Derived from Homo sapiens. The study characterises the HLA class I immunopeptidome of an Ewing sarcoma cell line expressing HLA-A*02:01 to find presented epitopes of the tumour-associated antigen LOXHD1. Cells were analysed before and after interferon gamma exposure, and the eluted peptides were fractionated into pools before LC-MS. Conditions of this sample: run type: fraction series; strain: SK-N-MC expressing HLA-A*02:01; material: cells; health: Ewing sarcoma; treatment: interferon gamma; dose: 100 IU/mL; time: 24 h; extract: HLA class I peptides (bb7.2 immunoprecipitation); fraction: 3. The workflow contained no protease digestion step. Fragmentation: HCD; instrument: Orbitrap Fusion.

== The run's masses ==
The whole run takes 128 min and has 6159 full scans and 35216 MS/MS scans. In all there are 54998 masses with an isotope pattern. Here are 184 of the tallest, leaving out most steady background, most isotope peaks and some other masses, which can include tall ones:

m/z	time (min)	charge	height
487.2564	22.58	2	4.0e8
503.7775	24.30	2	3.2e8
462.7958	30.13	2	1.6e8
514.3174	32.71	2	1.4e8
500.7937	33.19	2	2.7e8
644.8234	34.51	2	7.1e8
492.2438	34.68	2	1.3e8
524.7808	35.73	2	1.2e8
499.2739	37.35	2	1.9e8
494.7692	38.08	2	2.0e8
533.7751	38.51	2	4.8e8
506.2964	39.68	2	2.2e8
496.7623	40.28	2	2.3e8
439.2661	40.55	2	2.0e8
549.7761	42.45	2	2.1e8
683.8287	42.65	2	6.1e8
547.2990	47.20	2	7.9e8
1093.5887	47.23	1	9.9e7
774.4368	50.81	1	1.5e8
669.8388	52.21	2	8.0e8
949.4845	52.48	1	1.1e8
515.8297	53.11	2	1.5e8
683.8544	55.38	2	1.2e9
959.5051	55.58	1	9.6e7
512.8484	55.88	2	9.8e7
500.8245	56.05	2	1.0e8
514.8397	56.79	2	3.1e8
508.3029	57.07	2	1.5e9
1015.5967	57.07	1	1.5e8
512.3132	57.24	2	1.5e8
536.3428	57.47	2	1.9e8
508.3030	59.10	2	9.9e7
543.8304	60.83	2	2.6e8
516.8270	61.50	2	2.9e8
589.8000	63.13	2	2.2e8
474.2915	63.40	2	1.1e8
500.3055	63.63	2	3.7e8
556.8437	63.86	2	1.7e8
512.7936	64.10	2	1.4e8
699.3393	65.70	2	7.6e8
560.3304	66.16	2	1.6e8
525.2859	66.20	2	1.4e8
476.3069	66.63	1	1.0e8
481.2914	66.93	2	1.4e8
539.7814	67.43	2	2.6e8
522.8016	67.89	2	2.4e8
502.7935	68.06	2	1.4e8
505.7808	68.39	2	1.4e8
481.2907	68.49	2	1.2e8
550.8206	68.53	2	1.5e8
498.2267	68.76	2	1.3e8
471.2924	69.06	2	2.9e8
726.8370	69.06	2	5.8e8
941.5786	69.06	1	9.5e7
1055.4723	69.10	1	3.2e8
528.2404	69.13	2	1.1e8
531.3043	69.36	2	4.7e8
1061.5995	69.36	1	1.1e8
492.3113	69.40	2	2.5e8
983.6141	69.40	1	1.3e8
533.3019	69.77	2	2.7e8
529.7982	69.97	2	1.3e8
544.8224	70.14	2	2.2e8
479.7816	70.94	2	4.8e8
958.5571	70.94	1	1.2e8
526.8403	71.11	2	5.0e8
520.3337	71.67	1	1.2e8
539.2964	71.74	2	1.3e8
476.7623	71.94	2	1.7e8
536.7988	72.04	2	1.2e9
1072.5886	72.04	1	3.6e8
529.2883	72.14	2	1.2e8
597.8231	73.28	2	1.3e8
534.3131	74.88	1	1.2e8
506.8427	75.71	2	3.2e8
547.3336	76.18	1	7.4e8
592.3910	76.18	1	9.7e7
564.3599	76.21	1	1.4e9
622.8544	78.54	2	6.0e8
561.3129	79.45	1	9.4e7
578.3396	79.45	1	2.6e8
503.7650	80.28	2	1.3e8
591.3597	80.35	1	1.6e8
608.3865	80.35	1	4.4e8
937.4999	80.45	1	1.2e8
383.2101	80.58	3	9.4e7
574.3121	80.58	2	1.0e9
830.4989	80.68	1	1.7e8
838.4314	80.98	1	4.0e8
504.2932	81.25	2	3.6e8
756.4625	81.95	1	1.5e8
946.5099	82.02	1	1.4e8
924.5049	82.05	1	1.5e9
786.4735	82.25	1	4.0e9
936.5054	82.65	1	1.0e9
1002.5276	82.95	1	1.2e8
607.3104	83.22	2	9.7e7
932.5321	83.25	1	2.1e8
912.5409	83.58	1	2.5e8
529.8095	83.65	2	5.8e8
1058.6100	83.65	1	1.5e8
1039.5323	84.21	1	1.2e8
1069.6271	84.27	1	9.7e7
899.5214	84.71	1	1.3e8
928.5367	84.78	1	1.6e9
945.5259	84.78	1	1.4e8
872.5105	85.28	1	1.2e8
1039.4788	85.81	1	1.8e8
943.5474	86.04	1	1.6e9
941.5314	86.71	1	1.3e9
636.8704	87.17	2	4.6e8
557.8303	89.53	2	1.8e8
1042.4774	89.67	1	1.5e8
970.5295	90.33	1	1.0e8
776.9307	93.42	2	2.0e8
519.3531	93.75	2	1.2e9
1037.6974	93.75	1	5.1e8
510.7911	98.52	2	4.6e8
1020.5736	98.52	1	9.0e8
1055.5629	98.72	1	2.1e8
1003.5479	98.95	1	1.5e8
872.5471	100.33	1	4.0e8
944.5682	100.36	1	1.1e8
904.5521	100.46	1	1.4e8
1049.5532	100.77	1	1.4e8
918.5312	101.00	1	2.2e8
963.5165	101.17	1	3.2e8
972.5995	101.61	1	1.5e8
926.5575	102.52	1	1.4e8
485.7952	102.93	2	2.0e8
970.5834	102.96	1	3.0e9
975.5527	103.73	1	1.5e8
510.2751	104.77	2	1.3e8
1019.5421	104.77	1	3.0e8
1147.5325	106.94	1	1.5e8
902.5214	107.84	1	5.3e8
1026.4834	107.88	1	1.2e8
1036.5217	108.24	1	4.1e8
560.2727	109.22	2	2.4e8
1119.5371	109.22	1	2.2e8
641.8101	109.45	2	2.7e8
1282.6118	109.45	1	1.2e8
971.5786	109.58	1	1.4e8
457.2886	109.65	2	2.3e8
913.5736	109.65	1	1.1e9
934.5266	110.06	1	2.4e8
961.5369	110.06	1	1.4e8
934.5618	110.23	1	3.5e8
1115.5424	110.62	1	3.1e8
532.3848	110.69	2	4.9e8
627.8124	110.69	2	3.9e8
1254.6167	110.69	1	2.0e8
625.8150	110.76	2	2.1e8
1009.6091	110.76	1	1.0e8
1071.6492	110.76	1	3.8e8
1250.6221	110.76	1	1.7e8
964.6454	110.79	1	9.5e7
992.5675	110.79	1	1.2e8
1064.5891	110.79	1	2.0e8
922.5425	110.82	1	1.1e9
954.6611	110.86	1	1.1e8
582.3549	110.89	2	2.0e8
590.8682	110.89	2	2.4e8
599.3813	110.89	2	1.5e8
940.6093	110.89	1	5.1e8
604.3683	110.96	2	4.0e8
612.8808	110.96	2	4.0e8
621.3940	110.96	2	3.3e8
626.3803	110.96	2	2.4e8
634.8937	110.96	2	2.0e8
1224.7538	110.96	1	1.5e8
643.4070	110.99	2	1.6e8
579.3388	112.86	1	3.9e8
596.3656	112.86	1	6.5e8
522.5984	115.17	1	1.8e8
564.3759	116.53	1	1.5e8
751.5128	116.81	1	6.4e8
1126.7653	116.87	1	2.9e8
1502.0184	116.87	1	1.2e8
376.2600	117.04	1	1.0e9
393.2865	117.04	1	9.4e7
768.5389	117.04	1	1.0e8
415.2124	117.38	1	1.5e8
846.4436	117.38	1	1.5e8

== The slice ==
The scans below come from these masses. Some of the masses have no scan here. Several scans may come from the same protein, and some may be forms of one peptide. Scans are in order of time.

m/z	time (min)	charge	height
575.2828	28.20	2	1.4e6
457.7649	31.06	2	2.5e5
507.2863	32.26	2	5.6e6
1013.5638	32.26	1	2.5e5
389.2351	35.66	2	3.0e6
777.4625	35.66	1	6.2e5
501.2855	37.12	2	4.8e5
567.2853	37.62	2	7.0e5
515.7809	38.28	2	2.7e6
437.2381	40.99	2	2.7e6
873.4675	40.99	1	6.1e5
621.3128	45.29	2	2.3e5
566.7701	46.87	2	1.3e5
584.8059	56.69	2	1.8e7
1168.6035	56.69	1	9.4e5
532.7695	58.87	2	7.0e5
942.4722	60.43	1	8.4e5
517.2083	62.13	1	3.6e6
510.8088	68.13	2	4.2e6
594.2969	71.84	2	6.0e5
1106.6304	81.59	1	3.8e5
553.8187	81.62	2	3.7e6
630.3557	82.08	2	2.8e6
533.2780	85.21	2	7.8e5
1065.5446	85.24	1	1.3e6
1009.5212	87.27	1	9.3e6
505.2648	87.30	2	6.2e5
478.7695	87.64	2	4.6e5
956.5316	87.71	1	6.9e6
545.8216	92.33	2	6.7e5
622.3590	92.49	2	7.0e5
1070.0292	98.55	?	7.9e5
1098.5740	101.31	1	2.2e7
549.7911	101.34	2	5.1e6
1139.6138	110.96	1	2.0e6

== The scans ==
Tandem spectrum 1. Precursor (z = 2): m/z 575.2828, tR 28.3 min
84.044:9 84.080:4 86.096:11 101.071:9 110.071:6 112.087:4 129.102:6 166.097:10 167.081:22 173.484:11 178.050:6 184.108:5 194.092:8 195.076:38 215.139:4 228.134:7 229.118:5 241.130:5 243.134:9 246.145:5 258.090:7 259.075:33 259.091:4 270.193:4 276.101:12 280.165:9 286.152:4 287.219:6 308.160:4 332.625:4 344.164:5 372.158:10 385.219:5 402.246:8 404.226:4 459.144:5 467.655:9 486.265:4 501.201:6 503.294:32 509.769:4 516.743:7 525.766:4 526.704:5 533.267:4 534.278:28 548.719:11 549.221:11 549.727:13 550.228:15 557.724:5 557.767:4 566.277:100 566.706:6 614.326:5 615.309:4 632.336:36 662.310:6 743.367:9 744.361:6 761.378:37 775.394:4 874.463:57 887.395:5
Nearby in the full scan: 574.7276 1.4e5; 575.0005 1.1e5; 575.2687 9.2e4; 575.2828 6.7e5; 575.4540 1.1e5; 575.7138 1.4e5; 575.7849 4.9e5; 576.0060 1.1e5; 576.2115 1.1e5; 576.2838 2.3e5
Labelled peaks: 246.145: y2 +QV, 402.246: y3 +R, 503.294: y4 +T, 632.336: y5 +E, 761.378: y6 +E, 874.463: y7 +L, 276.101: b2 +QM[+15.9949], 516.743: b8++, 228.134: y2-H2O, 229.118: y2-NH3, 385.219: y3-NH3, 486.265: y4-NH3, 614.326: y5-H2O, 615.309: y5-NH3, 308.160: y5-NH3++, 743.367: y6-H2O, 258.090: b2-H2O, 259.075: b2-NH3, 372.158: b3-NH3, 501.201: b4-NH3, 887.395: b7-NH3, 101.071: a1, 566.277: prec-H2O++, 215.139: internal-LE-CO, 243.134: internal-LE, 259.091: internal-EE, 84.044: immonium E-H2O, 86.096: immonium L/I, 112.087: immonium R-NH3
Candidate: QM[+15.9949]LEETRQV
Estimated probability: 0.99

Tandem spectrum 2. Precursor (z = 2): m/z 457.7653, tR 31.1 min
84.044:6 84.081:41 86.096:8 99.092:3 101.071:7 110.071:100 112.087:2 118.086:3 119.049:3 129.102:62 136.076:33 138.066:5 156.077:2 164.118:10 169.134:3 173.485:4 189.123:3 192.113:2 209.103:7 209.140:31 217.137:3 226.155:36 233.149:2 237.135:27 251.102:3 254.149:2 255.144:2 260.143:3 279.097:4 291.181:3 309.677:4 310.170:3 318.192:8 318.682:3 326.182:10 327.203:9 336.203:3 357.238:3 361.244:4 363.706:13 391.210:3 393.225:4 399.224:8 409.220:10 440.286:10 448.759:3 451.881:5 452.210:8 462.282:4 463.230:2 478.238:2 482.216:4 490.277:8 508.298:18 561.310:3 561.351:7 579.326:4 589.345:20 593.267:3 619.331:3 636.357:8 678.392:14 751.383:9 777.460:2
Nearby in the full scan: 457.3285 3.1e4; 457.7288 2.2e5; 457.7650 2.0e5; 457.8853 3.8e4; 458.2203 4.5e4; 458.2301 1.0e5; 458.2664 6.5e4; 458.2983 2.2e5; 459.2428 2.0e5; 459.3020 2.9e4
Labelled peaks: 118.086: y1 +V, 189.123: y2 +A, 326.182: y3 +H, 579.326: y6 +GPV, 678.392: y7 +V, 777.460: y8 +V, 237.135: b2 +HV, 336.203: b3 +V, 393.225: b4 +G, 490.277: b5 +P, 589.345: b6 +V, 363.706: b7++ +H, 399.224: b8++ +A, 318.192: b3-H2O, 209.140: a2, 462.282: a5, 561.351: a6, 448.759: prec-H2O++, 209.103: internal-HA, 254.149: internal-VGP, 391.210: internal-GPVH, 110.071: immonium H
Candidate: HVVGPVHAV
Estimated probability: 0.99

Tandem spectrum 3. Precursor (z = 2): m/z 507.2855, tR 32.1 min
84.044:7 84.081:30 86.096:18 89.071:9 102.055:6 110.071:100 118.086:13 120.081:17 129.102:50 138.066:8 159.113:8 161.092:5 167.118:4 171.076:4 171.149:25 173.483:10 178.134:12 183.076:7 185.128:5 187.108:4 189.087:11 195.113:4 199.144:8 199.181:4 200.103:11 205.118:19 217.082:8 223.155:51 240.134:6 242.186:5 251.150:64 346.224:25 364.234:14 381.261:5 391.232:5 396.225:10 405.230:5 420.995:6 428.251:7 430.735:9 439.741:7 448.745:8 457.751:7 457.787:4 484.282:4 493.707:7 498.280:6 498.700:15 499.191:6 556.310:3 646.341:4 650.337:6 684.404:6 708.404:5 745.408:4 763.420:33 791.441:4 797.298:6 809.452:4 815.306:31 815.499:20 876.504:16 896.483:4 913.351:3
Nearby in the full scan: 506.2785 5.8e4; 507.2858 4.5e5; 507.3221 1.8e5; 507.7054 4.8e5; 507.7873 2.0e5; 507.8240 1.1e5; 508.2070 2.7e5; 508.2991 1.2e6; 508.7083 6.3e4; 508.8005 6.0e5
Labelled peaks: 118.086: y1 +V, 205.118: y2 +S, 650.337: y6, 763.420: y7 +L, 876.504: y8 +L, 251.150: b2 +HL, 364.234: b3 +L, 708.404: b6 +KSE, 809.452: b7 +T, 405.230: b7++, 896.483: b8 +S, 448.745: b8++, 187.108: y2-H2O, 745.408: y7-H2O, 346.224: b3-H2O, 791.441: b7-H2O, 396.225: b7-H2O++, 439.741: b8-H2O++, 223.155: a2, 498.280: prec-H2O++, 161.092: internal-TS-CO, 171.076: internal-TS-H2O, 189.087: internal-TS, 217.082: internal-SE, 242.186: internal-LK, 84.044: immonium E-H2O, 84.081: immonium K-NH3, 86.096: immonium L/I, 102.055: immonium E, 110.071: immonium H
Candidate: HLLKSETSV
Estimated probability: 0.99

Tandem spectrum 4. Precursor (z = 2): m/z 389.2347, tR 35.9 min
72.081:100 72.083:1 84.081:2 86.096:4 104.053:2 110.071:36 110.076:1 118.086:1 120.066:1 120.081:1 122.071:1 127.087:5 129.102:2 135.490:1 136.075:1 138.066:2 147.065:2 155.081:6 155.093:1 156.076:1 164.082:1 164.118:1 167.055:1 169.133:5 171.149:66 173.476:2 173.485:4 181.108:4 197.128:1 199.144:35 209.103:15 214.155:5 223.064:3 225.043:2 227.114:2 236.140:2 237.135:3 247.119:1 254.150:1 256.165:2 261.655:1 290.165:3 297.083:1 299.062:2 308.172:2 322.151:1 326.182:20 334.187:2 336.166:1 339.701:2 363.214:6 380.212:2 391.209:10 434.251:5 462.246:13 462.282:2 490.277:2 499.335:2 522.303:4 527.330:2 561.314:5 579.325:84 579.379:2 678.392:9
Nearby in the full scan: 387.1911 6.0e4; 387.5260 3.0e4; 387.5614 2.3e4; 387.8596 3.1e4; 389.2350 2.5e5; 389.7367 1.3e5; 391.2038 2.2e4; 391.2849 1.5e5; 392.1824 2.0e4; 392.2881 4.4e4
Relative to scan 2, this peptide measures about 137.06 Da lighter. Shared peaks include that scan's y1, y3, y6 and y7. Shifted by that mass: that scan's b3 to 199.144 (b2 here), b4 to 256.165 (b3 here).
Labelled peaks: 118.086: y1 +V, 326.182: y3 +HA, 522.303: y5 +PV, 261.655: y5++, 579.325: y6 +G, 290.165: y6++, 678.392: y7 +V, 339.701: y7++, 199.144: b2 +VV, 256.165: b3 +G, 308.172: y3-H2O, 171.149: a2, 127.087: internal-GP-CO, 155.081: internal-GP, 169.133: internal-PV-CO, 181.108: internal-HA-CO, 197.128: internal-PV, 209.103: internal-HA, 237.135: internal-VH, 254.150: internal-VGP, 334.187: internal-PVH, 391.209: internal-GPVH, 72.081: immonium V, 110.071: immonium H
Candidate: VVGPVHAV
Estimated probability: 0.95

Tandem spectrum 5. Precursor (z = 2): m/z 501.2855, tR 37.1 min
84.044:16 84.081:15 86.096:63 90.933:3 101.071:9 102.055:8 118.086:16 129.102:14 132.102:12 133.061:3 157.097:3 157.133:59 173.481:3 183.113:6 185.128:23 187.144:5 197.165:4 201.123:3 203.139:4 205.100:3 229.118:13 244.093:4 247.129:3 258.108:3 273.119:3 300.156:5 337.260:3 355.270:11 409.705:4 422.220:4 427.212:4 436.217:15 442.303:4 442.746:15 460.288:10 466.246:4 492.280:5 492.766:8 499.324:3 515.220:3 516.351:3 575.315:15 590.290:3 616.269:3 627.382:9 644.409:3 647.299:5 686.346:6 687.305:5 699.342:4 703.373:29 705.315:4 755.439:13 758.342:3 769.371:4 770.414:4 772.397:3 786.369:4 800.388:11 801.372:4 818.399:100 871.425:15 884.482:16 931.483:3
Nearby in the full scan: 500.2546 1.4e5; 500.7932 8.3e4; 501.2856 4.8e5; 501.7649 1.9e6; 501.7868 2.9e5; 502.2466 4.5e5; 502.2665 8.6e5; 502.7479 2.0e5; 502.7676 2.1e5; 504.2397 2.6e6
Labelled peaks: 118.086: y1 +V, 247.129: y2 +E, 647.299: y6, 355.270: b3 +KLL, 442.303: b4 +S, 499.324: b5 +G, 627.382: b6 +Q, 755.439: b7 +Q, 884.482: b8 +E, 442.746: b8++, 229.118: y2-H2O, 337.260: b3-H2O, 492.280: prec-H2O++, 492.766: prec-NH3++, 273.119: internal-SGQ, 84.044: immonium E-H2O, 84.081: immonium K-NH3, 86.096: immonium L/I, 101.071: immonium Q, 102.055: immonium E
Candidate: KLLSGQQEV
Estimated probability: 0.99
Likely co-fragmented peptide: ALDQDRTAL [z=2] - 132.102: y1, 185.128: b2, 203.139: y2, 300.156: b3, 460.288: y4, 575.315: y5, 699.342: b6, 703.373: y6, 800.388: b7, 818.399: y7, 871.425: b8, 931.483: y8

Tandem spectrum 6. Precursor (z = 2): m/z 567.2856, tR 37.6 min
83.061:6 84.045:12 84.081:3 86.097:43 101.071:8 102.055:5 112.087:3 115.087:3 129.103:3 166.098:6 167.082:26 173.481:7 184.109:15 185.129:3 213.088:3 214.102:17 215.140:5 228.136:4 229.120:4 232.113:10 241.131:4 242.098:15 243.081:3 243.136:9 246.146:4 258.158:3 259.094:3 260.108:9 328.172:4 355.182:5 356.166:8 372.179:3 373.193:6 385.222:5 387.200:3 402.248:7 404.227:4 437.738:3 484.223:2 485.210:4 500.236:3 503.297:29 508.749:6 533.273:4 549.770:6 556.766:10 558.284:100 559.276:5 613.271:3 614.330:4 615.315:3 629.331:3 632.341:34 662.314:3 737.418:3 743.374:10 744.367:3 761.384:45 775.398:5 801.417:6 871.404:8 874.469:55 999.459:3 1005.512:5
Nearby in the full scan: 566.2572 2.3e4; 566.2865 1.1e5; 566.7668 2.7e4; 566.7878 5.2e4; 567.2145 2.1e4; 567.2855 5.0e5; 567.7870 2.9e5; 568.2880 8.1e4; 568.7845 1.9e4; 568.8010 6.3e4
Against scan 1, the neutral mass is about 15.99 Da lighter. Shared peaks include scan 1's y2, y3, y4, y5, y6 and y7. Shifted by that mass, divided by the ion's charge: that scan's b2 to 260.108, b8++ to 508.749.
Labelled peaks: 246.146: y2 +QV, 402.248: y3 +R, 503.297: y4 +T, 632.341: y5 +E, 761.384: y6 +E, 874.469: y7 +L, 437.738: y7++, 1005.512: y8 +M, 260.108: b2 +QM, 373.193: b3 +L, 508.749: b8++, 228.136: y2-H2O, 229.120: y2-NH3, 385.222: y3-NH3, 614.330: y5-H2O, 615.315: y5-NH3, 743.374: y6-H2O, 242.098: b2-H2O, 243.081: b2-NH3, 355.182: b3-H2O, 356.166: b3-NH3, 484.223: b4-H2O, 485.210: b4-NH3, 613.271: b5-H2O, 871.404: b7-NH3, 999.459: b8-NH3, 500.236: b8-NH3++, 101.071: a1, 232.113: a2, 558.284: prec-H2O++, 215.140: internal-LE-CO, 243.136: internal-LE, 258.158: internal-TR, 259.094: internal-EE, 372.179: internal-LEE, 387.200: internal-ETR, 84.045: immonium E-H2O, 86.097: immonium L/I, 102.055: immonium E, 112.087: immonium R-NH3
Candidate: QMLEETRQV
Estimated probability: 0.99

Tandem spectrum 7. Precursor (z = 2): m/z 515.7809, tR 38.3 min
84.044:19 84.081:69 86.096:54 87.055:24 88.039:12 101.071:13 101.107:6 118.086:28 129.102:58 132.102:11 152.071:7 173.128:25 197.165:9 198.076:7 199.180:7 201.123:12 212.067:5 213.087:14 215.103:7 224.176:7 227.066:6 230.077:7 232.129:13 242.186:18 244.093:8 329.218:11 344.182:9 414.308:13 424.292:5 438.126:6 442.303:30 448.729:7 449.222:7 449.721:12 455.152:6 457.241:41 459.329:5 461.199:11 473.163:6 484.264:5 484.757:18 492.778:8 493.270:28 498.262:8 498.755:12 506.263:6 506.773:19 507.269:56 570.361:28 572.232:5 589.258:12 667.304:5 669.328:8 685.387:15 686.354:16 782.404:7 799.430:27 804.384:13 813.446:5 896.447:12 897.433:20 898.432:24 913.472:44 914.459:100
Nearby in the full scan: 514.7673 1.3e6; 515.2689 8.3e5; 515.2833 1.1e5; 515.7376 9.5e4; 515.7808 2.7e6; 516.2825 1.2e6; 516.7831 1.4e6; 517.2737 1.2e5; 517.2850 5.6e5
Labelled peaks: 118.086: y1 +V, 232.129: y2 +N, 461.199: y4 +DN, 589.258: y5 +Q, 242.186: b2 +KL, 329.218: b3 +S, 442.303: b4 +I, 570.361: b5 +Q, 685.387: b6 +D, 799.430: b7 +N, 913.472: b8 +N, 457.241: b8++, 215.103: y2-NH3, 572.232: y5-NH3, 224.176: b2-H2O, 424.292: b4-H2O, 782.404: b7-NH3, 896.447: b8-NH3, 448.729: b8-NH3++, 101.107: a1, 414.308: a4, 506.773: prec-H2O++, 507.269: prec-NH3++, 173.128: internal-LS-CO, 201.123: internal-LS, 230.077: internal-DN, 244.093: internal-QD, 84.044: immonium Q-NH3, 84.081: immonium K-NH3, 86.096: immonium L/I, 87.055: immonium N, 88.039: immonium D, 101.071: immonium Q
Candidate: KLSIQDNNV
Estimated probability: 0.99

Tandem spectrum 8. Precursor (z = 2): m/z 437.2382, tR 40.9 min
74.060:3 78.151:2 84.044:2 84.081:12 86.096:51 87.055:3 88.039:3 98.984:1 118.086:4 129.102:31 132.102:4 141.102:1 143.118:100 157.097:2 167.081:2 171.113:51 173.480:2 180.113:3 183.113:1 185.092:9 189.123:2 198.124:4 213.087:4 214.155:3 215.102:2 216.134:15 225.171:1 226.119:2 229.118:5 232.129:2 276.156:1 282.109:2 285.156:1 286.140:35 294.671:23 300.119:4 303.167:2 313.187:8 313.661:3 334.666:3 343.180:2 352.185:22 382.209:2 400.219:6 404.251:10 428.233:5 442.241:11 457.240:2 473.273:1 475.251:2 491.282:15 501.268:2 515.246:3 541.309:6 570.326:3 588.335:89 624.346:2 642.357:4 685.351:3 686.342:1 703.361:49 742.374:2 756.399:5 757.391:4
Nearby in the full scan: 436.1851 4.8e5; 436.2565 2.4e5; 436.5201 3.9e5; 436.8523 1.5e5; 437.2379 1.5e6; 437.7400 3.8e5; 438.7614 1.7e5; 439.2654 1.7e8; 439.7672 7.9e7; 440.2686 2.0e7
Labelled peaks: 132.102: y1 +L, 189.123: y2 +G, 276.156: y3 +S, 404.251: y4 +K, 491.282: y5 +S, 588.335: y6 +P, 294.671: y6++, 703.361: y7 +D, 352.185: y7++, 171.113: b2 +GL, 286.140: b3 +D, 685.351: b7, 343.180: b7++, 742.374: b8 +G, 473.273: y5-H2O, 570.326: y6-H2O, 686.342: y7-NH3, 334.666: b7-NH3++, 143.118: a2, 428.233: prec-H2O++, 157.097: internal-PS-CO, 167.081: internal-PS-H2O, 185.092: internal-PS, 198.124: internal-SK-H2O, 213.087: internal-DP, 216.134: internal-SK, 229.118: internal-LD, 282.109: internal-DPS-H2O, 285.156: internal-SKS-H2O, 300.119: internal-DPS, 303.167: internal-SKS, 313.187: internal-PSK, 400.219: internal-PSKS, 457.240: internal-PSKSG, 84.081: immonium K-NH3, 86.096: immonium L/I, 88.039: immonium D
Candidate: GLDPSKSGL
Estimated probability: 0.99

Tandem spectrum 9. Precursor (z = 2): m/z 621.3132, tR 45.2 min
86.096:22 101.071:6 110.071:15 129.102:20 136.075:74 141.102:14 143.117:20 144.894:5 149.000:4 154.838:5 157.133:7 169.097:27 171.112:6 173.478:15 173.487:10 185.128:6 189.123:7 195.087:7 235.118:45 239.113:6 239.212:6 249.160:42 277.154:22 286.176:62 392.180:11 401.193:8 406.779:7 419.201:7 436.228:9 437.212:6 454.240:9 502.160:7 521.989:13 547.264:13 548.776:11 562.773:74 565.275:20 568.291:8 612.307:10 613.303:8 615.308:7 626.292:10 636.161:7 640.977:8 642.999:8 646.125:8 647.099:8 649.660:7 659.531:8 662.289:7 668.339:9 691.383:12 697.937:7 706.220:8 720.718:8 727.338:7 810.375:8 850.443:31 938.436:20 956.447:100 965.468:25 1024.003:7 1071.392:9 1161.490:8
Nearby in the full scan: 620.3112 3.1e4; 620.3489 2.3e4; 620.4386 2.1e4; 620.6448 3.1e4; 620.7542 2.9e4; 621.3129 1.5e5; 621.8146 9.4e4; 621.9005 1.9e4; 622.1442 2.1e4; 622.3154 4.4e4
Labelled peaks: 189.123: y2 +AV, 286.176: y3 +P, 850.443: y8, 965.468: y9 +D, 277.154: b2 +YL, 392.180: b3 +D, 626.292: b5 +PH, 727.338: b6 +T, 956.447: b8 +TQ, 562.773: b10++ +PA, 171.112: y2-H2O, 810.375: b7-H2O, 938.436: b8-H2O, 249.160: a2, 612.307: prec-H2O++, 141.102: internal-PA-CO, 169.097: internal-PA, 235.118: internal-PH, 239.113: internal-HT, 437.212: internal-PHTT, 565.275: internal-PHTTQ, 86.096: immonium L/I, 101.071: immonium Q, 110.071: immonium H, 136.075: immonium Y
Candidate: YLDPHTTQPAV
Estimated probability: 0.99

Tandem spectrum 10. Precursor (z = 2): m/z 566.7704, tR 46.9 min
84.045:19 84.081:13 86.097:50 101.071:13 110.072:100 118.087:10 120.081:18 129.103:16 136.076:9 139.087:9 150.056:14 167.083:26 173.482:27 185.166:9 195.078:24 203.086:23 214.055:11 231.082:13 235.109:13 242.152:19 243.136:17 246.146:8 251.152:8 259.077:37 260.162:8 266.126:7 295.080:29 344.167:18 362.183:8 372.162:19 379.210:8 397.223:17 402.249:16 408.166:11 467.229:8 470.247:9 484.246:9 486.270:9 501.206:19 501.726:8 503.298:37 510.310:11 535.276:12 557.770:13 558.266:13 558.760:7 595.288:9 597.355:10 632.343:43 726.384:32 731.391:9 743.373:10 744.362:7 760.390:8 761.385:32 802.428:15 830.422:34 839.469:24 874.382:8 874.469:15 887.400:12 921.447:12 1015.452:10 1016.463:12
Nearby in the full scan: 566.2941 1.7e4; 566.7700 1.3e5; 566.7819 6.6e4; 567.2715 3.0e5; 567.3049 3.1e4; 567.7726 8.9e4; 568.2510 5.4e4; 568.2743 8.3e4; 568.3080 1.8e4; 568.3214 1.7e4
Relative to scan 1, this peptide measures about 17.02 Da lighter. Shared peaks include scan 1's y2, y3, y4, y5, y6 and y7. Moved by the same mass: that scan's b2 to 259.077.
Labelled peaks: 118.087: y1 +V, 246.146: y2 +Q, 402.249: y3 +R, 503.298: y4 +T, 632.343: y5 +E, 761.385: y6 +E, 874.469: y7 +L, 259.077: b2 +[-17.0265]-QM[+15.9949], 372.162: b3 +L, 501.206: b4 +E, 887.400: b7 +ETR, 1015.452: b8 +Q, 486.270: y4-NH3, 743.373: y6-H2O, 744.362: y6-NH3, 195.078: b2-CH4SO, 84.045: a1, 231.082: a2, 344.167: a3, 557.770: prec-H2O++, 86.097: immonium L/I, 101.071: immonium Q
Candidate: [-17.0265]-QM[+15.9949]LEETRQV
Estimated probability: 0.99

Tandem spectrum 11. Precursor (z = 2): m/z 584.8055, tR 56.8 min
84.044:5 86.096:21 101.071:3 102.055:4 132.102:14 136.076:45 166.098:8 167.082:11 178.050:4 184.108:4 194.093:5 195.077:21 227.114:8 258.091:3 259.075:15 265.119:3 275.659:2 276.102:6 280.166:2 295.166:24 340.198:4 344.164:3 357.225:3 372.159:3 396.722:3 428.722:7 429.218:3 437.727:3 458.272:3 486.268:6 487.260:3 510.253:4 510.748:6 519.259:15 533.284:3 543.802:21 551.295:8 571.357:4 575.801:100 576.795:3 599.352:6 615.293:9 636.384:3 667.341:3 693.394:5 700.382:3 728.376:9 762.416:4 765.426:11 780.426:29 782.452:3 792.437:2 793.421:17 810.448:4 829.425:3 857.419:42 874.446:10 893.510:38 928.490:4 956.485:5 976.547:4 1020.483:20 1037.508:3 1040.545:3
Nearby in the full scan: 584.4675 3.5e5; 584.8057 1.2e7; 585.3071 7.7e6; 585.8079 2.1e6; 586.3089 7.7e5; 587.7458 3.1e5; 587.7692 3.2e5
Labelled peaks: 132.102: y1 +I, 295.166: y2 +Y, 693.394: y5 +RIE, 780.426: y6 +S, 893.510: y7 +I, 1040.545: y8 +M[+15.9949], 276.102: b2 +QM[+15.9949], 874.446: b7, 437.727: b7++, 1037.508: b8 +Y, 519.259: b8++, 762.416: y6-H2O, 976.547: y8-CH4SO, 258.091: b2-H2O, 259.075: b2-NH3, 372.159: b3-NH3, 615.293: b5-NH3, 728.376: b6-NH3, 810.448: b7-CH4SO, 857.419: b7-NH3, 428.722: b7-H2O++, 1020.483: b8-NH3, 510.253: b8-H2O++, 510.748: b8-NH3++, 101.071: a1, 575.801: prec-H2O++, 357.225: internal-ISR, 486.268: internal-SRIE, 84.044: immonium E-H2O, 86.096: immonium L/I, 102.055: immonium E, 136.076: immonium Y
Candidate: QM[+15.9949]ISRIEYI
Estimated probability: 0.99

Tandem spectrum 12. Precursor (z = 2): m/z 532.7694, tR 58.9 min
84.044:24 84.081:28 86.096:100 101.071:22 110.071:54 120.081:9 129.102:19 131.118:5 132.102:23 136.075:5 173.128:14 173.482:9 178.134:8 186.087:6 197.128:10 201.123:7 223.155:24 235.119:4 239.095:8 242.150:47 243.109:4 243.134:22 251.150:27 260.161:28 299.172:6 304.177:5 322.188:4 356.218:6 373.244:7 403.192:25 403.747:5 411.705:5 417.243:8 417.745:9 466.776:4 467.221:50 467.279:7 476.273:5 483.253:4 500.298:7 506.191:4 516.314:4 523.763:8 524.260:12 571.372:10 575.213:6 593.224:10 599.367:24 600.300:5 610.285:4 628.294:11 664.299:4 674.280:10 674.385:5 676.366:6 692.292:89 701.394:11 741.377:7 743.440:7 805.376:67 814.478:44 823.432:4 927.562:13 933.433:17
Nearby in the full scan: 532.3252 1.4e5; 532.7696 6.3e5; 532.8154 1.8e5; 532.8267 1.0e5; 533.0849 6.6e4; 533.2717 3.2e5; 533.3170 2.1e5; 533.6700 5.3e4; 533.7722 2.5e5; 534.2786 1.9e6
Labelled peaks: 132.102: y1 +L, 260.161: y2 +Q, 373.244: y3 +L, 506.191: b4, 593.224: b5 +S, 692.292: b6 +V, 805.376: b7 +L, 403.192: b7++, 933.433: b8 +Q, 467.221: b8++, 242.150: y2-H2O, 243.134: y2-NH3, 356.218: y3-NH3, 575.213: b5-H2O, 628.294: b6-CH4SO, 674.280: b6-H2O, 741.377: b7-CH4SO, 664.299: a6, 523.763: prec-H2O++, 524.260: prec-NH3++, 84.044: immonium Q-NH3, 84.081: immonium K-NH3, 86.096: immonium L/I, 101.071: immonium Q
Candidate: KM[+15.9949]DDSVLQL
Estimated probability: 0.99
Likely co-fragmented peptide: HLANIVERL [z=2] - 251.150: b2, 322.188: b3, 417.243: y3, 516.314: y4, 743.440: y6, 814.478: y7, 927.562: y8

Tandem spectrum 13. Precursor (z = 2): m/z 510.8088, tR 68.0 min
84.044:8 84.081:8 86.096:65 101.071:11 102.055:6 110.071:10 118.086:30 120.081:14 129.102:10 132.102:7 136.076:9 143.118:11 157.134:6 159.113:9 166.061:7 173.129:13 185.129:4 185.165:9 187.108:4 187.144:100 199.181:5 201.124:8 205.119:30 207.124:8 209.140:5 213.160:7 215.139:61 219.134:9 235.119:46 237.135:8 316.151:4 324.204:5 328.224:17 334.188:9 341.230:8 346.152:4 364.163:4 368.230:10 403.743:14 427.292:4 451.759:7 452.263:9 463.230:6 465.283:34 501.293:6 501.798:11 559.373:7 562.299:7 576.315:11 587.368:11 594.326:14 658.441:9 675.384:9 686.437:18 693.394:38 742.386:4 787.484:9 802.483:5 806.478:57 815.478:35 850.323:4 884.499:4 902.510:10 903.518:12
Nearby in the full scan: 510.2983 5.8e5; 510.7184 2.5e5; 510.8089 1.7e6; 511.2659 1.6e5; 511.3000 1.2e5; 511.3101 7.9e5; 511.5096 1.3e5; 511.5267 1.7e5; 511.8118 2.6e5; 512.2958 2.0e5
Labelled peaks: 132.102: y1 +I, 368.230: y3 +HV, 465.283: y4 +P, 594.326: y5 +E, 693.394: y6 +V, 806.478: y7 +I, 403.743: y7++, 215.139: b2 +TL, 328.224: b3 +I, 427.292: b4 +V, 213.160: y2-H2O, 576.315: y5-H2O, 675.384: y6-H2O, 187.144: a2, 207.124: internal-PH-CO, 209.140: internal-HV-CO, 235.119: internal-PH, 237.135: internal-HV, 334.188: internal-PHV, 346.152: internal-EPH-H2O, 364.163: internal-EPH, 463.230: internal-VEPH, 84.044: immonium E-H2O, 86.096: immonium L/I, 102.055: immonium E, 110.071: immonium H
Candidate: TLIVEPHVI
Estimated probability: 0.90
Likely co-fragmented peptide: ALRVFVESV [z=2] - 118.086: y1, 185.129: b2, 205.119: y2, 341.230: b3, 587.368: b5, 686.437: b6, 815.478: b7, 902.510: b8

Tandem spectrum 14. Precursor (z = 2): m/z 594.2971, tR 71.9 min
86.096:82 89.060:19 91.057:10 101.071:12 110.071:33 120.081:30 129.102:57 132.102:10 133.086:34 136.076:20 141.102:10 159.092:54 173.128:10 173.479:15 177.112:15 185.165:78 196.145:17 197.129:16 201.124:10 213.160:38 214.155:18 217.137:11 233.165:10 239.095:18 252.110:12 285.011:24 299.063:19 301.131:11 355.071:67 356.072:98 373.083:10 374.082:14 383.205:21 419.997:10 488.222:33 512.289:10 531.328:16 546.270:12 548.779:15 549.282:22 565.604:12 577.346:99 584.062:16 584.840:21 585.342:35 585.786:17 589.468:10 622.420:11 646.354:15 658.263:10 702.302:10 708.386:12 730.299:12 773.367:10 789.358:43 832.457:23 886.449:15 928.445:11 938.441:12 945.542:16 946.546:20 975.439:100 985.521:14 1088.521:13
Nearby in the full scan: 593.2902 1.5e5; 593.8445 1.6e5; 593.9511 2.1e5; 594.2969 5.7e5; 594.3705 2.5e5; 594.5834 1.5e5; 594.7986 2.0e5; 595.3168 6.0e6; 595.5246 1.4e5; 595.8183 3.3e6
Labelled peaks: 132.102: y1 +L, 383.205: y3 +HN, 546.270: y4 +Y, 789.358: y6 +DQ, 975.439: y7 +W, 488.222: y7++, 1088.521: y8 +L, 213.160: b2 +VL, 185.165: a2, 585.786: prec-NH3++, 86.096: immonium L/I, 101.071: immonium Q, 110.071: immonium H, 136.076: immonium Y, 159.092: immonium W
Candidate: VLWDQYHNL
Estimated probability: 0.99

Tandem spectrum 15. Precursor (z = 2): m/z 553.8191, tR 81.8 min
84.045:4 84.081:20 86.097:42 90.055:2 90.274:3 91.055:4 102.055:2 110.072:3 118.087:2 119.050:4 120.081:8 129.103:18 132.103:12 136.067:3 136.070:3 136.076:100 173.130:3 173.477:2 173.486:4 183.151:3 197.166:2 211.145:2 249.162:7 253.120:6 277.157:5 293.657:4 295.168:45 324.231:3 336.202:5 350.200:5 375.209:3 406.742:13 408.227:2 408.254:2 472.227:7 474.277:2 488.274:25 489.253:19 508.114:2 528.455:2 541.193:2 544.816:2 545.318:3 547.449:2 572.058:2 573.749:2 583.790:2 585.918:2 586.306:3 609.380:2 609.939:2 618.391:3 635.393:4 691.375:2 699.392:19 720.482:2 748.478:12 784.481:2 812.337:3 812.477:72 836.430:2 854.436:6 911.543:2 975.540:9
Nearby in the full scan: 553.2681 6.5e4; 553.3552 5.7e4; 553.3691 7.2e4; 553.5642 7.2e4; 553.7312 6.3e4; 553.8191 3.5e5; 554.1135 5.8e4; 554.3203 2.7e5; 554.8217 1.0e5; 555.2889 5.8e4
Labelled peaks: 132.103: y1 +L, 295.168: y2 +Y, 408.254: y3 +L, 618.391: y5 +PL, 375.209: b3 +KM[+15.9949]V, 489.253: b4 +N, 586.306: b5 +P, 293.657: b5++, 699.392: b6 +L, 350.200: b6++, 812.477: b7 +L, 406.742: b7++, 975.540: b8 +Y, 488.274: b8++, 277.157: y2-H2O, 472.227: b4-NH3, 635.393: b6-CH4SO, 748.478: b7-CH4SO, 911.543: b8-CH4SO, 784.481: a7, 544.816: prec-H2O++, 183.151: internal-PL-CO, 211.145: internal-PL, 324.231: internal-PLL, 84.081: immonium K-NH3, 86.097: immonium L/I, 136.076: immonium Y, 545.318: prec-H2O++ 13C
Candidate: KM[+15.9949]VNPLLYL
Estimated probability: 0.99

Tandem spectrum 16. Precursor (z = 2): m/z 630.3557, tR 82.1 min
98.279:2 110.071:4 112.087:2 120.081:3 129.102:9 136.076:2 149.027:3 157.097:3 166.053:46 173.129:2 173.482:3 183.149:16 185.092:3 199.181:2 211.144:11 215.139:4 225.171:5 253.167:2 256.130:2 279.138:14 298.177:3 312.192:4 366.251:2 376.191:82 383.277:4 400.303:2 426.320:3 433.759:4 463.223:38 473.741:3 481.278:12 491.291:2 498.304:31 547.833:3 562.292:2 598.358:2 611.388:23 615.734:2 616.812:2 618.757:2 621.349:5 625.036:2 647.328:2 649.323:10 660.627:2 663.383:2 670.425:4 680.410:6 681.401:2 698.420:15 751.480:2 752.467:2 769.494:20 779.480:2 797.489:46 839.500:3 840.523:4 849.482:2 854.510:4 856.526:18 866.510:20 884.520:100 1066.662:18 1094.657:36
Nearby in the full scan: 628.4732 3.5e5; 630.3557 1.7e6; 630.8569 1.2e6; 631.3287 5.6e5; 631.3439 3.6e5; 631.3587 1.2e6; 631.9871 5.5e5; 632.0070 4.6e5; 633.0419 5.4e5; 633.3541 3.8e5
Labelled peaks: 166.053: y1 +M[+15.9949], 279.138: y2 +L, 376.191: y3 +P, 463.223: y4 +S, 562.292: y5 +V, 649.323: y6 +S, 383.277: b3 +RLL, 498.304: b4 +D, 611.388: b5 +I, 698.420: b6 +S, 797.489: b7 +V, 884.520: b8 +S, 491.291: b9++ +P, 1094.657: b10 +L, 547.833: b10++, 215.139: y2-CH4SO, 312.192: y3-CH4SO, 253.167: b2-NH3, 366.251: b3-NH3, 481.278: b4-NH3, 680.410: b6-H2O, 681.401: b6-NH3, 779.480: b7-H2O, 866.510: b8-H2O, 433.759: b8-H2O++, 670.425: a6, 769.494: a7, 856.526: a8, 1066.662: a10, 598.358: prec-CH4SO++, 621.349: prec-H2O++, 157.097: internal-SP-CO, 183.149: internal-PL-CO, 185.092: internal-SP, 211.144: internal-PL, 298.177: internal-SPL, 112.087: immonium R-NH3
Candidate: RLLDISVSPLM[+15.9949]
Estimated probability: 0.99

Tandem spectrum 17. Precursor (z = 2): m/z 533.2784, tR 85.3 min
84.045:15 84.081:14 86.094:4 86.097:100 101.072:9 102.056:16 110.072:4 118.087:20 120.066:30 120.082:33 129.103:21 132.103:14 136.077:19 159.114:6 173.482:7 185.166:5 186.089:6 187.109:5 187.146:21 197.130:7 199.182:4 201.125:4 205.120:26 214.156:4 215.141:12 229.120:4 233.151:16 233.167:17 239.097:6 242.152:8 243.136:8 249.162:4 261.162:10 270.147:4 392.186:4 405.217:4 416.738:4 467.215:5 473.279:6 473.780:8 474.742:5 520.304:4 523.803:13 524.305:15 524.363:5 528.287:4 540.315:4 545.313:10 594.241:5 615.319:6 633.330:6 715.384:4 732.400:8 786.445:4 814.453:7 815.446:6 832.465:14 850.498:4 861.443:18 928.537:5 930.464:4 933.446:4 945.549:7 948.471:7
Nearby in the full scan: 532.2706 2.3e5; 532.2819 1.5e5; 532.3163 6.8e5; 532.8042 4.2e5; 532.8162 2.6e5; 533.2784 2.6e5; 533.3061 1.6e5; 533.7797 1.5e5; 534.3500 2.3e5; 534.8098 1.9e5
Labelled peaks: 118.087: y1 +V, 205.120: y2 +S, 242.152: b2 +QL, 405.217: b3 +Y, 633.330: b5 +LD, 732.400: b6 +V, 861.443: b7 +E, 948.471: b8 +S, 187.109: y2-H2O, 615.319: b5-H2O, 930.464: b8-H2O, 101.072: a1, 214.156: a2, 392.186: internal-YLD, 84.045: immonium E-H2O, 86.097: immonium L/I, 102.056: immonium E, 136.077: immonium Y
Candidate: QLYLDVESV
Estimated probability: 0.99
Likely co-fragmented peptide: FLANVSTVLT [z=2] - 120.066: y1, 233.151: y2, 261.162: b2, 520.304: y5, 545.313: b5, 832.465: b8, 945.549: b9

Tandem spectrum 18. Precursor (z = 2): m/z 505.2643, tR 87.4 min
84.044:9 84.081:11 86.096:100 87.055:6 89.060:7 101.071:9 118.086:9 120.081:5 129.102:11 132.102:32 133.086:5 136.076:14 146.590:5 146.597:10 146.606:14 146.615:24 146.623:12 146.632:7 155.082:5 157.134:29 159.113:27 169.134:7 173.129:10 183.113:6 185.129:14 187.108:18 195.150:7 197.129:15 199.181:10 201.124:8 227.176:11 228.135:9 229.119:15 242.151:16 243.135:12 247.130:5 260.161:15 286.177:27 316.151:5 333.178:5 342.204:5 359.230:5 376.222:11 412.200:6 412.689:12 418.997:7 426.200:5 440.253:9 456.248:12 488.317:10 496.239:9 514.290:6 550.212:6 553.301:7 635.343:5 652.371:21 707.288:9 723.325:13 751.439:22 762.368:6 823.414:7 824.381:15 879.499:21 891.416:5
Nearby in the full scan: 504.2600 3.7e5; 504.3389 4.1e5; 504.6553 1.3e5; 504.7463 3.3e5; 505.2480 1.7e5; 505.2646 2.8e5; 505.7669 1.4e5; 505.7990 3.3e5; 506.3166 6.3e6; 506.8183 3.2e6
Labelled peaks: 132.102: y1 +L, 333.178: y3 +SN, 496.239: y4 +Y, 823.414: y7 +VDL, 187.108: b2 +SV, 286.177: b3 +V, 514.290: b5 +DL, 228.135: y2-H2O, 229.119: y2-NH3, 316.151: y3-NH3, 159.113: a2, 86.096: immonium L/I, 87.055: immonium N, 136.076: immonium Y
Candidate: SVVDLYSNL
Estimated probability: 0.99

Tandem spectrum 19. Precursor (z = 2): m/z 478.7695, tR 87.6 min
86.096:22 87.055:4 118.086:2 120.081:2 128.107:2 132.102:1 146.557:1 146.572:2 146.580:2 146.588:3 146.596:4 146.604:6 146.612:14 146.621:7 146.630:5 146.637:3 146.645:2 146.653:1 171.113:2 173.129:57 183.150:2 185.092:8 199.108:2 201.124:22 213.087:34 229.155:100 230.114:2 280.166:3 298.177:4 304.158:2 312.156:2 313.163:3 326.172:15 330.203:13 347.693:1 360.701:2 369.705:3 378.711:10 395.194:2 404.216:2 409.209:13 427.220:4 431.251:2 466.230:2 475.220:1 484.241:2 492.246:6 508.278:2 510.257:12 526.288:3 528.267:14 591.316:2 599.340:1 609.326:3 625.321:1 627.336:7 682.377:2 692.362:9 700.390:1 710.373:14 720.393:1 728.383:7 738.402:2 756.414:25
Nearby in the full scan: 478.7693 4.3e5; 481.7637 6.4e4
Labelled peaks: 132.102: y1 +L, 229.155: y2 +P, 330.203: y3 +T, 431.251: y4 +T, 756.414: y7 +PDL, 201.124: b2 +SL, 298.177: b3 +P, 526.288: b5 +DL, 627.336: b6 +T, 728.383: b7 +T, 738.402: y7-H2O, 280.166: b3-H2O, 395.194: b4-H2O, 508.278: b5-H2O, 609.326: b6-H2O, 710.373: b7-H2O, 173.129: a2, 599.340: a6, 700.390: a7, 171.113: internal-TP-CO, 185.092: internal-PD-CO, 199.108: internal-TP, 213.087: internal-PD, 326.172: internal-LPD, 427.220: internal-PDLT, 528.267: internal-PDLTT, 625.321: internal-PDLTTP, 86.096: immonium L/I
Candidate: SLPDLTTPL
Estimated probability: 0.99

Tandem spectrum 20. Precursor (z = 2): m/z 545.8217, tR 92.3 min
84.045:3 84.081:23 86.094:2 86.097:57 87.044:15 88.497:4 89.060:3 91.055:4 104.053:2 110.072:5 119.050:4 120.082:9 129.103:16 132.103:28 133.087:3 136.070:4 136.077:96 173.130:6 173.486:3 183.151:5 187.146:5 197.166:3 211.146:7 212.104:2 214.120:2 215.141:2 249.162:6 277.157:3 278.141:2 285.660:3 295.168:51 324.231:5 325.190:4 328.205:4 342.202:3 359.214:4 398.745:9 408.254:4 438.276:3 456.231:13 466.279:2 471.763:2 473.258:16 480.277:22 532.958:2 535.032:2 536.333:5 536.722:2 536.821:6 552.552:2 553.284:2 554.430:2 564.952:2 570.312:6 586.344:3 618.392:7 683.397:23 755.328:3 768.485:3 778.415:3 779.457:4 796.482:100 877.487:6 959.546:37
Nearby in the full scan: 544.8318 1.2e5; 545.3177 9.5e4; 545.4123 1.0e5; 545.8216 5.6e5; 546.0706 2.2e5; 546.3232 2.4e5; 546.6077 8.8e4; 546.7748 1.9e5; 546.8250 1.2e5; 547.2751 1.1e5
Against scan 15, the neutral mass is about 15.99 Da lighter. Shared peaks include scan 15's y1, y2, y3 and y5. Shifted by that mass, divided by the ion's charge: scan 15's b3 to 359.214, b4 to 473.258, b5 to 570.312, b5++ to 285.660, b6 to 683.397.
Labelled peaks: 132.103: y1 +L, 295.168: y2 +Y, 408.254: y3 +L, 618.392: y5 +PL, 359.214: b3 +KMV, 473.258: b4 +N, 570.312: b5 +P, 285.660: b5++, 683.397: b6 +L, 342.202: b6++, 796.482: b7 +L, 398.745: b7++, 959.546: b8 +Y, 480.277: b8++, 277.157: y2-H2O, 456.231: b4-NH3, 553.284: b5-NH3, 779.457: b7-NH3, 471.763: b8-NH3++, 768.485: a7, 536.821: prec-H2O++, 183.151: internal-PL-CO, 211.146: internal-PL, 212.104: internal-NP, 214.120: internal-VN, 324.231: internal-PLL, 325.190: internal-NPL, 438.276: internal-NPLL, 84.081: immonium K-NH3, 86.097: immonium L/I, 104.053: immonium M, 136.077: immonium Y
Candidate: KMVNPLLYL
Estimated probability: 0.99

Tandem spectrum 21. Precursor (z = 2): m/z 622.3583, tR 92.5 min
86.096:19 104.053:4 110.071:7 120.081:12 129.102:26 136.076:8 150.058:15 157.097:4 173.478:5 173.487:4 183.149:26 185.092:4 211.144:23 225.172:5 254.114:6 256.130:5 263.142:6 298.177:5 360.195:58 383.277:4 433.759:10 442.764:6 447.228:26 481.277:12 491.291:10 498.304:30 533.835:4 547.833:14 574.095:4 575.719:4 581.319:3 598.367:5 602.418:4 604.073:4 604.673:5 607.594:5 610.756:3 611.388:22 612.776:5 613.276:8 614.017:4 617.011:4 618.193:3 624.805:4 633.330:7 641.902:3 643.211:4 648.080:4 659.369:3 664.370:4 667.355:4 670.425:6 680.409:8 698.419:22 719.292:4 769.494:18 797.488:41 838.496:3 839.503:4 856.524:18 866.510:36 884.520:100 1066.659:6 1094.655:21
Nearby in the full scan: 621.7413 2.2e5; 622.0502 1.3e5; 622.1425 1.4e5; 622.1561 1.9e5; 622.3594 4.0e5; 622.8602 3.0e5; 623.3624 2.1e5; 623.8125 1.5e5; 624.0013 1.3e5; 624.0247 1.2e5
Relative to scan 16, the neutral mass is about 15.99 Da lighter. Recurring here: scan 16's b4, b5, b6, b7, b8, b9++, b10 and b10++. Shifted by that mass: scan 16's y1 to 150.058, y2 to 263.142, y3 to 360.195, y4 to 447.228, y6 to 633.330.
Labelled peaks: 150.058: y1 +M, 263.142: y2 +L, 360.195: y3 +P, 447.228: y4 +S, 633.330: y6 +SV, 383.277: b3 +RLL, 498.304: b4 +D, 611.388: b5 +I, 698.419: b6 +S, 797.488: b7 +V, 884.520: b8 +S, 442.764: b8++, 491.291: b9++ +P, 1094.655: b10 +L, 547.833: b10++, 481.277: b4-NH3, 680.409: b6-H2O, 866.510: b8-H2O, 433.759: b8-H2O++, 670.425: a6, 769.494: a7, 856.524: a8, 1066.659: a10, 157.097: internal-SP-CO, 183.149: internal-PL-CO, 185.092: internal-SP, 211.144: internal-PL, 298.177: internal-SPL, 86.096: immonium L/I, 104.053: immonium M
Candidate: RLLDISVSPLM
Estimated probability: 0.99

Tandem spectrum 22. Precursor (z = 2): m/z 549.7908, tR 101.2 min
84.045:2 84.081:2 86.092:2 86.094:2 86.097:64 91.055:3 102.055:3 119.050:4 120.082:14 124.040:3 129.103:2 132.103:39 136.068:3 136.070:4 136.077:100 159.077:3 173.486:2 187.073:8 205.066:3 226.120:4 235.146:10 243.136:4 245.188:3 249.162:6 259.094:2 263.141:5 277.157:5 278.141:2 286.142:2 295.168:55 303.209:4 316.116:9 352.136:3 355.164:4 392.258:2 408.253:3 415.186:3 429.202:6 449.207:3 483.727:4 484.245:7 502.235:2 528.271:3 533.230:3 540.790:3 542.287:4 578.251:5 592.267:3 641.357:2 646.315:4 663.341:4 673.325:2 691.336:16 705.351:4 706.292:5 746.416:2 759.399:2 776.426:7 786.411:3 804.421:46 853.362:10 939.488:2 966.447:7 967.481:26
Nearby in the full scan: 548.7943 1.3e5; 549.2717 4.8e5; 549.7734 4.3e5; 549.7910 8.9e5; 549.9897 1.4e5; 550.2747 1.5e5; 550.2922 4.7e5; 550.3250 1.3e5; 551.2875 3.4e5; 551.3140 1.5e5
Labelled peaks: 132.103: y1 +L, 295.168: y2 +Y, 408.253: y3 +I, 263.141: b2 +YV, 449.207: b4 +GE, 578.251: b5 +E, 691.336: b6 +L, 804.421: b7 +I, 967.481: b8 +Y, 277.157: y2-H2O, 673.325: b6-H2O, 786.411: b7-H2O, 235.146: a2, 663.341: a6, 776.426: a7, 939.488: a8, 540.790: prec-H2O++, 159.077: internal-GE-CO, 187.073: internal-GE, 243.136: internal-EL, 259.094: internal-EE, 286.142: internal-VGE, 316.116: internal-GEE, 415.186: internal-VGEE, 429.202: internal-GEEL, 84.045: immonium E-H2O, 86.097: immonium L/I, 102.055: immonium E, 136.077: immonium Y
Candidate: YVGEELIYL
Estimated probability: 0.99
Likely co-fragmented peptide: GM[+15.9949]FPQEFII [z=2] - 205.066: b2, 245.188: y2, 352.136: b3, 392.258: y3, 706.292: b6, 746.416: y6, 853.362: b7, 966.447: b8

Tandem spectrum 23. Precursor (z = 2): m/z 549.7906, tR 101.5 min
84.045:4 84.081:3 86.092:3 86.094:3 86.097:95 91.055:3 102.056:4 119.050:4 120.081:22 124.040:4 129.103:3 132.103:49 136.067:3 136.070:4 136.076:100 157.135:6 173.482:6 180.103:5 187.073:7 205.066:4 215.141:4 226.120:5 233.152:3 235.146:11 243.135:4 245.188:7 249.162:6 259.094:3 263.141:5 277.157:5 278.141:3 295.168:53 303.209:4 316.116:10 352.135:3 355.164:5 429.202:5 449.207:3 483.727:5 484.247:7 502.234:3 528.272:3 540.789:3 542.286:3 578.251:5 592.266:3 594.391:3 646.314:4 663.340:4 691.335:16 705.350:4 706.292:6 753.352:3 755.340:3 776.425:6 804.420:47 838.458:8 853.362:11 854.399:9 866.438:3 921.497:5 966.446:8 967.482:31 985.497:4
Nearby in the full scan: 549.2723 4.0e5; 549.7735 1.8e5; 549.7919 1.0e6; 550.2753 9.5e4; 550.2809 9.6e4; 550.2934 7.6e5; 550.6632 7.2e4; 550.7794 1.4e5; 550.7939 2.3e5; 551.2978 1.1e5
Same precursor as scan 22 and at about the same time. Recurring here: scan 22's b2, b4, b5, b6, b7, b8, y1 and y2.
Labelled peaks: 132.103: y1 +L, 295.168: y2 +Y, 263.141: b2 +YV, 449.207: b4 +GE, 578.251: b5 +E, 691.335: b6 +L, 804.420: b7 +I, 967.482: b8 +Y, 277.157: y2-H2O, 235.146: a2, 663.340: a6, 776.425: a7, 540.789: prec-H2O++, 187.073: internal-GE, 215.141: internal-EL-CO, 243.135: internal-EL, 259.094: internal-EE, 316.116: internal-GEE, 429.202: internal-GEEL, 84.045: immonium E-H2O, 86.097: immonium L/I, 102.056: immonium E, 136.076: immonium Y
Candidate: YVGEELIYL
Estimated probability: 0.99
Likely co-fragmented peptide: GM[+15.9949]FPQEFII [z=2] - 205.066: b2, 245.188: y2, 352.135: b3, 706.292: b6, 853.362: b7, 966.446: b8

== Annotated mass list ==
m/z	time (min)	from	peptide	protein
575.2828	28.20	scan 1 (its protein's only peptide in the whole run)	QM[+15.9949]LEETRQV	SLC5A3 (rests on one peptide)
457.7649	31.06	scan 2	HVVGPVHAV	KMT2E
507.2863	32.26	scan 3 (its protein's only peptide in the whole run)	HLLKSETSV	UBXN4 (rests on one peptide)
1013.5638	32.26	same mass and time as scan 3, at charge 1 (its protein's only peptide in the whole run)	HLLKSETSV	UBXN4 (rests on one peptide)
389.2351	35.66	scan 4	VVGPVHAV	KMT2E
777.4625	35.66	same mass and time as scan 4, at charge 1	VVGPVHAV	KMT2E
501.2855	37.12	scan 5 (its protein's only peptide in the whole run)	KLLSGQQEV	LRRC37A (or a close relative) (rests on one peptide)
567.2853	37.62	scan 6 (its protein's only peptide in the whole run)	QMLEETRQV	SLC5A3 (rests on one peptide)
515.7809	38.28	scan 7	KLSIQDNNV	ARID1A (or a close relative)
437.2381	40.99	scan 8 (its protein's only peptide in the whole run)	GLDPSKSGL	ZNF703 (rests on one peptide)
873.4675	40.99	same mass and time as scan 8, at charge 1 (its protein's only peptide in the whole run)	GLDPSKSGL	ZNF703 (rests on one peptide)
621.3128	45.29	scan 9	YLDPHTTQPAV	ATG4B
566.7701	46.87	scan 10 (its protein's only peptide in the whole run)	[-17.0265]-QM[+15.9949]LEETRQV	SLC5A3 (rests on one peptide)
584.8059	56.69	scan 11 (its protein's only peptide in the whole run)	QM[+15.9949]ISRIEYI	CSNK1D (or a close relative) (rests on one peptide)
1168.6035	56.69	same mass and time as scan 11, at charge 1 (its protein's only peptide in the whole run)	QM[+15.9949]ISRIEYI	CSNK1D (or a close relative) (rests on one peptide)
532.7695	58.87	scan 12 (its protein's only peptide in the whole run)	KM[+15.9949]DDSVLQL	SNX33 (rests on one peptide)
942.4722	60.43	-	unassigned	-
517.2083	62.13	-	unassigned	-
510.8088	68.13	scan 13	TLIVEPHVI	-
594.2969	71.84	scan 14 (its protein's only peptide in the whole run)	VLWDQYHNL	MBTPS1 (rests on one peptide)
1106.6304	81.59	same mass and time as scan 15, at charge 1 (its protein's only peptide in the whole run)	KM[+15.9949]VNPLLYL	MRPL36 (rests on one peptide)
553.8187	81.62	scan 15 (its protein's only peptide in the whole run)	KM[+15.9949]VNPLLYL	MRPL36 (rests on one peptide)
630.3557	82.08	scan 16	RLLDISVSPLM[+15.9949]	ARID1A
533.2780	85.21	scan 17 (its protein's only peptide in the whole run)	QLYLDVESV	ELMOD2 (rests on one peptide)
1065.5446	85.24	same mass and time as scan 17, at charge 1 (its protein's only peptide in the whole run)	QLYLDVESV	ELMOD2 (rests on one peptide)
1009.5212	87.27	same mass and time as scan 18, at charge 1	SVVDLYSNL	ABCD3
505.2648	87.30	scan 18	SVVDLYSNL	ABCD3
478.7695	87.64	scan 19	SLPDLTTPL	KMT2E
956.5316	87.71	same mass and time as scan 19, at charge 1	SLPDLTTPL	KMT2E
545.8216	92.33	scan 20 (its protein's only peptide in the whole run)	KMVNPLLYL	MRPL36 (rests on one peptide)
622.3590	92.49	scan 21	RLLDISVSPLM	ARID1A
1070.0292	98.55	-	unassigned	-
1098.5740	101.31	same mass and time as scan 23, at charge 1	YVGEELIYL	ATG4B
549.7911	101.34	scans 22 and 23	YVGEELIYL	ATG4B
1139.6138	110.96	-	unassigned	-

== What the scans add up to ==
- Scans 2, 4 and 19: 3 peptides of Inactive histone-lysine N-methyltransferase 2E (KMT2E, Q8IZD2). These scans cover residues 863-871 and 1654-1662 of its 1858 residues.
- Scans 7, 16 and 21: 2 peptides of AT-rich interactive domain-containing protein 1A (ARID1A, O14497). These scans cover residues 2124-2132 and 2257-2267 of its 2285 residues. 1 of the peptides could also come from a close relative.
- Scans 9, 22 and 23: 2 peptides of Cysteine protease ATG4B (ATG4B, Q9Y4P1). These scans cover residues 269-286 of its 393 residues.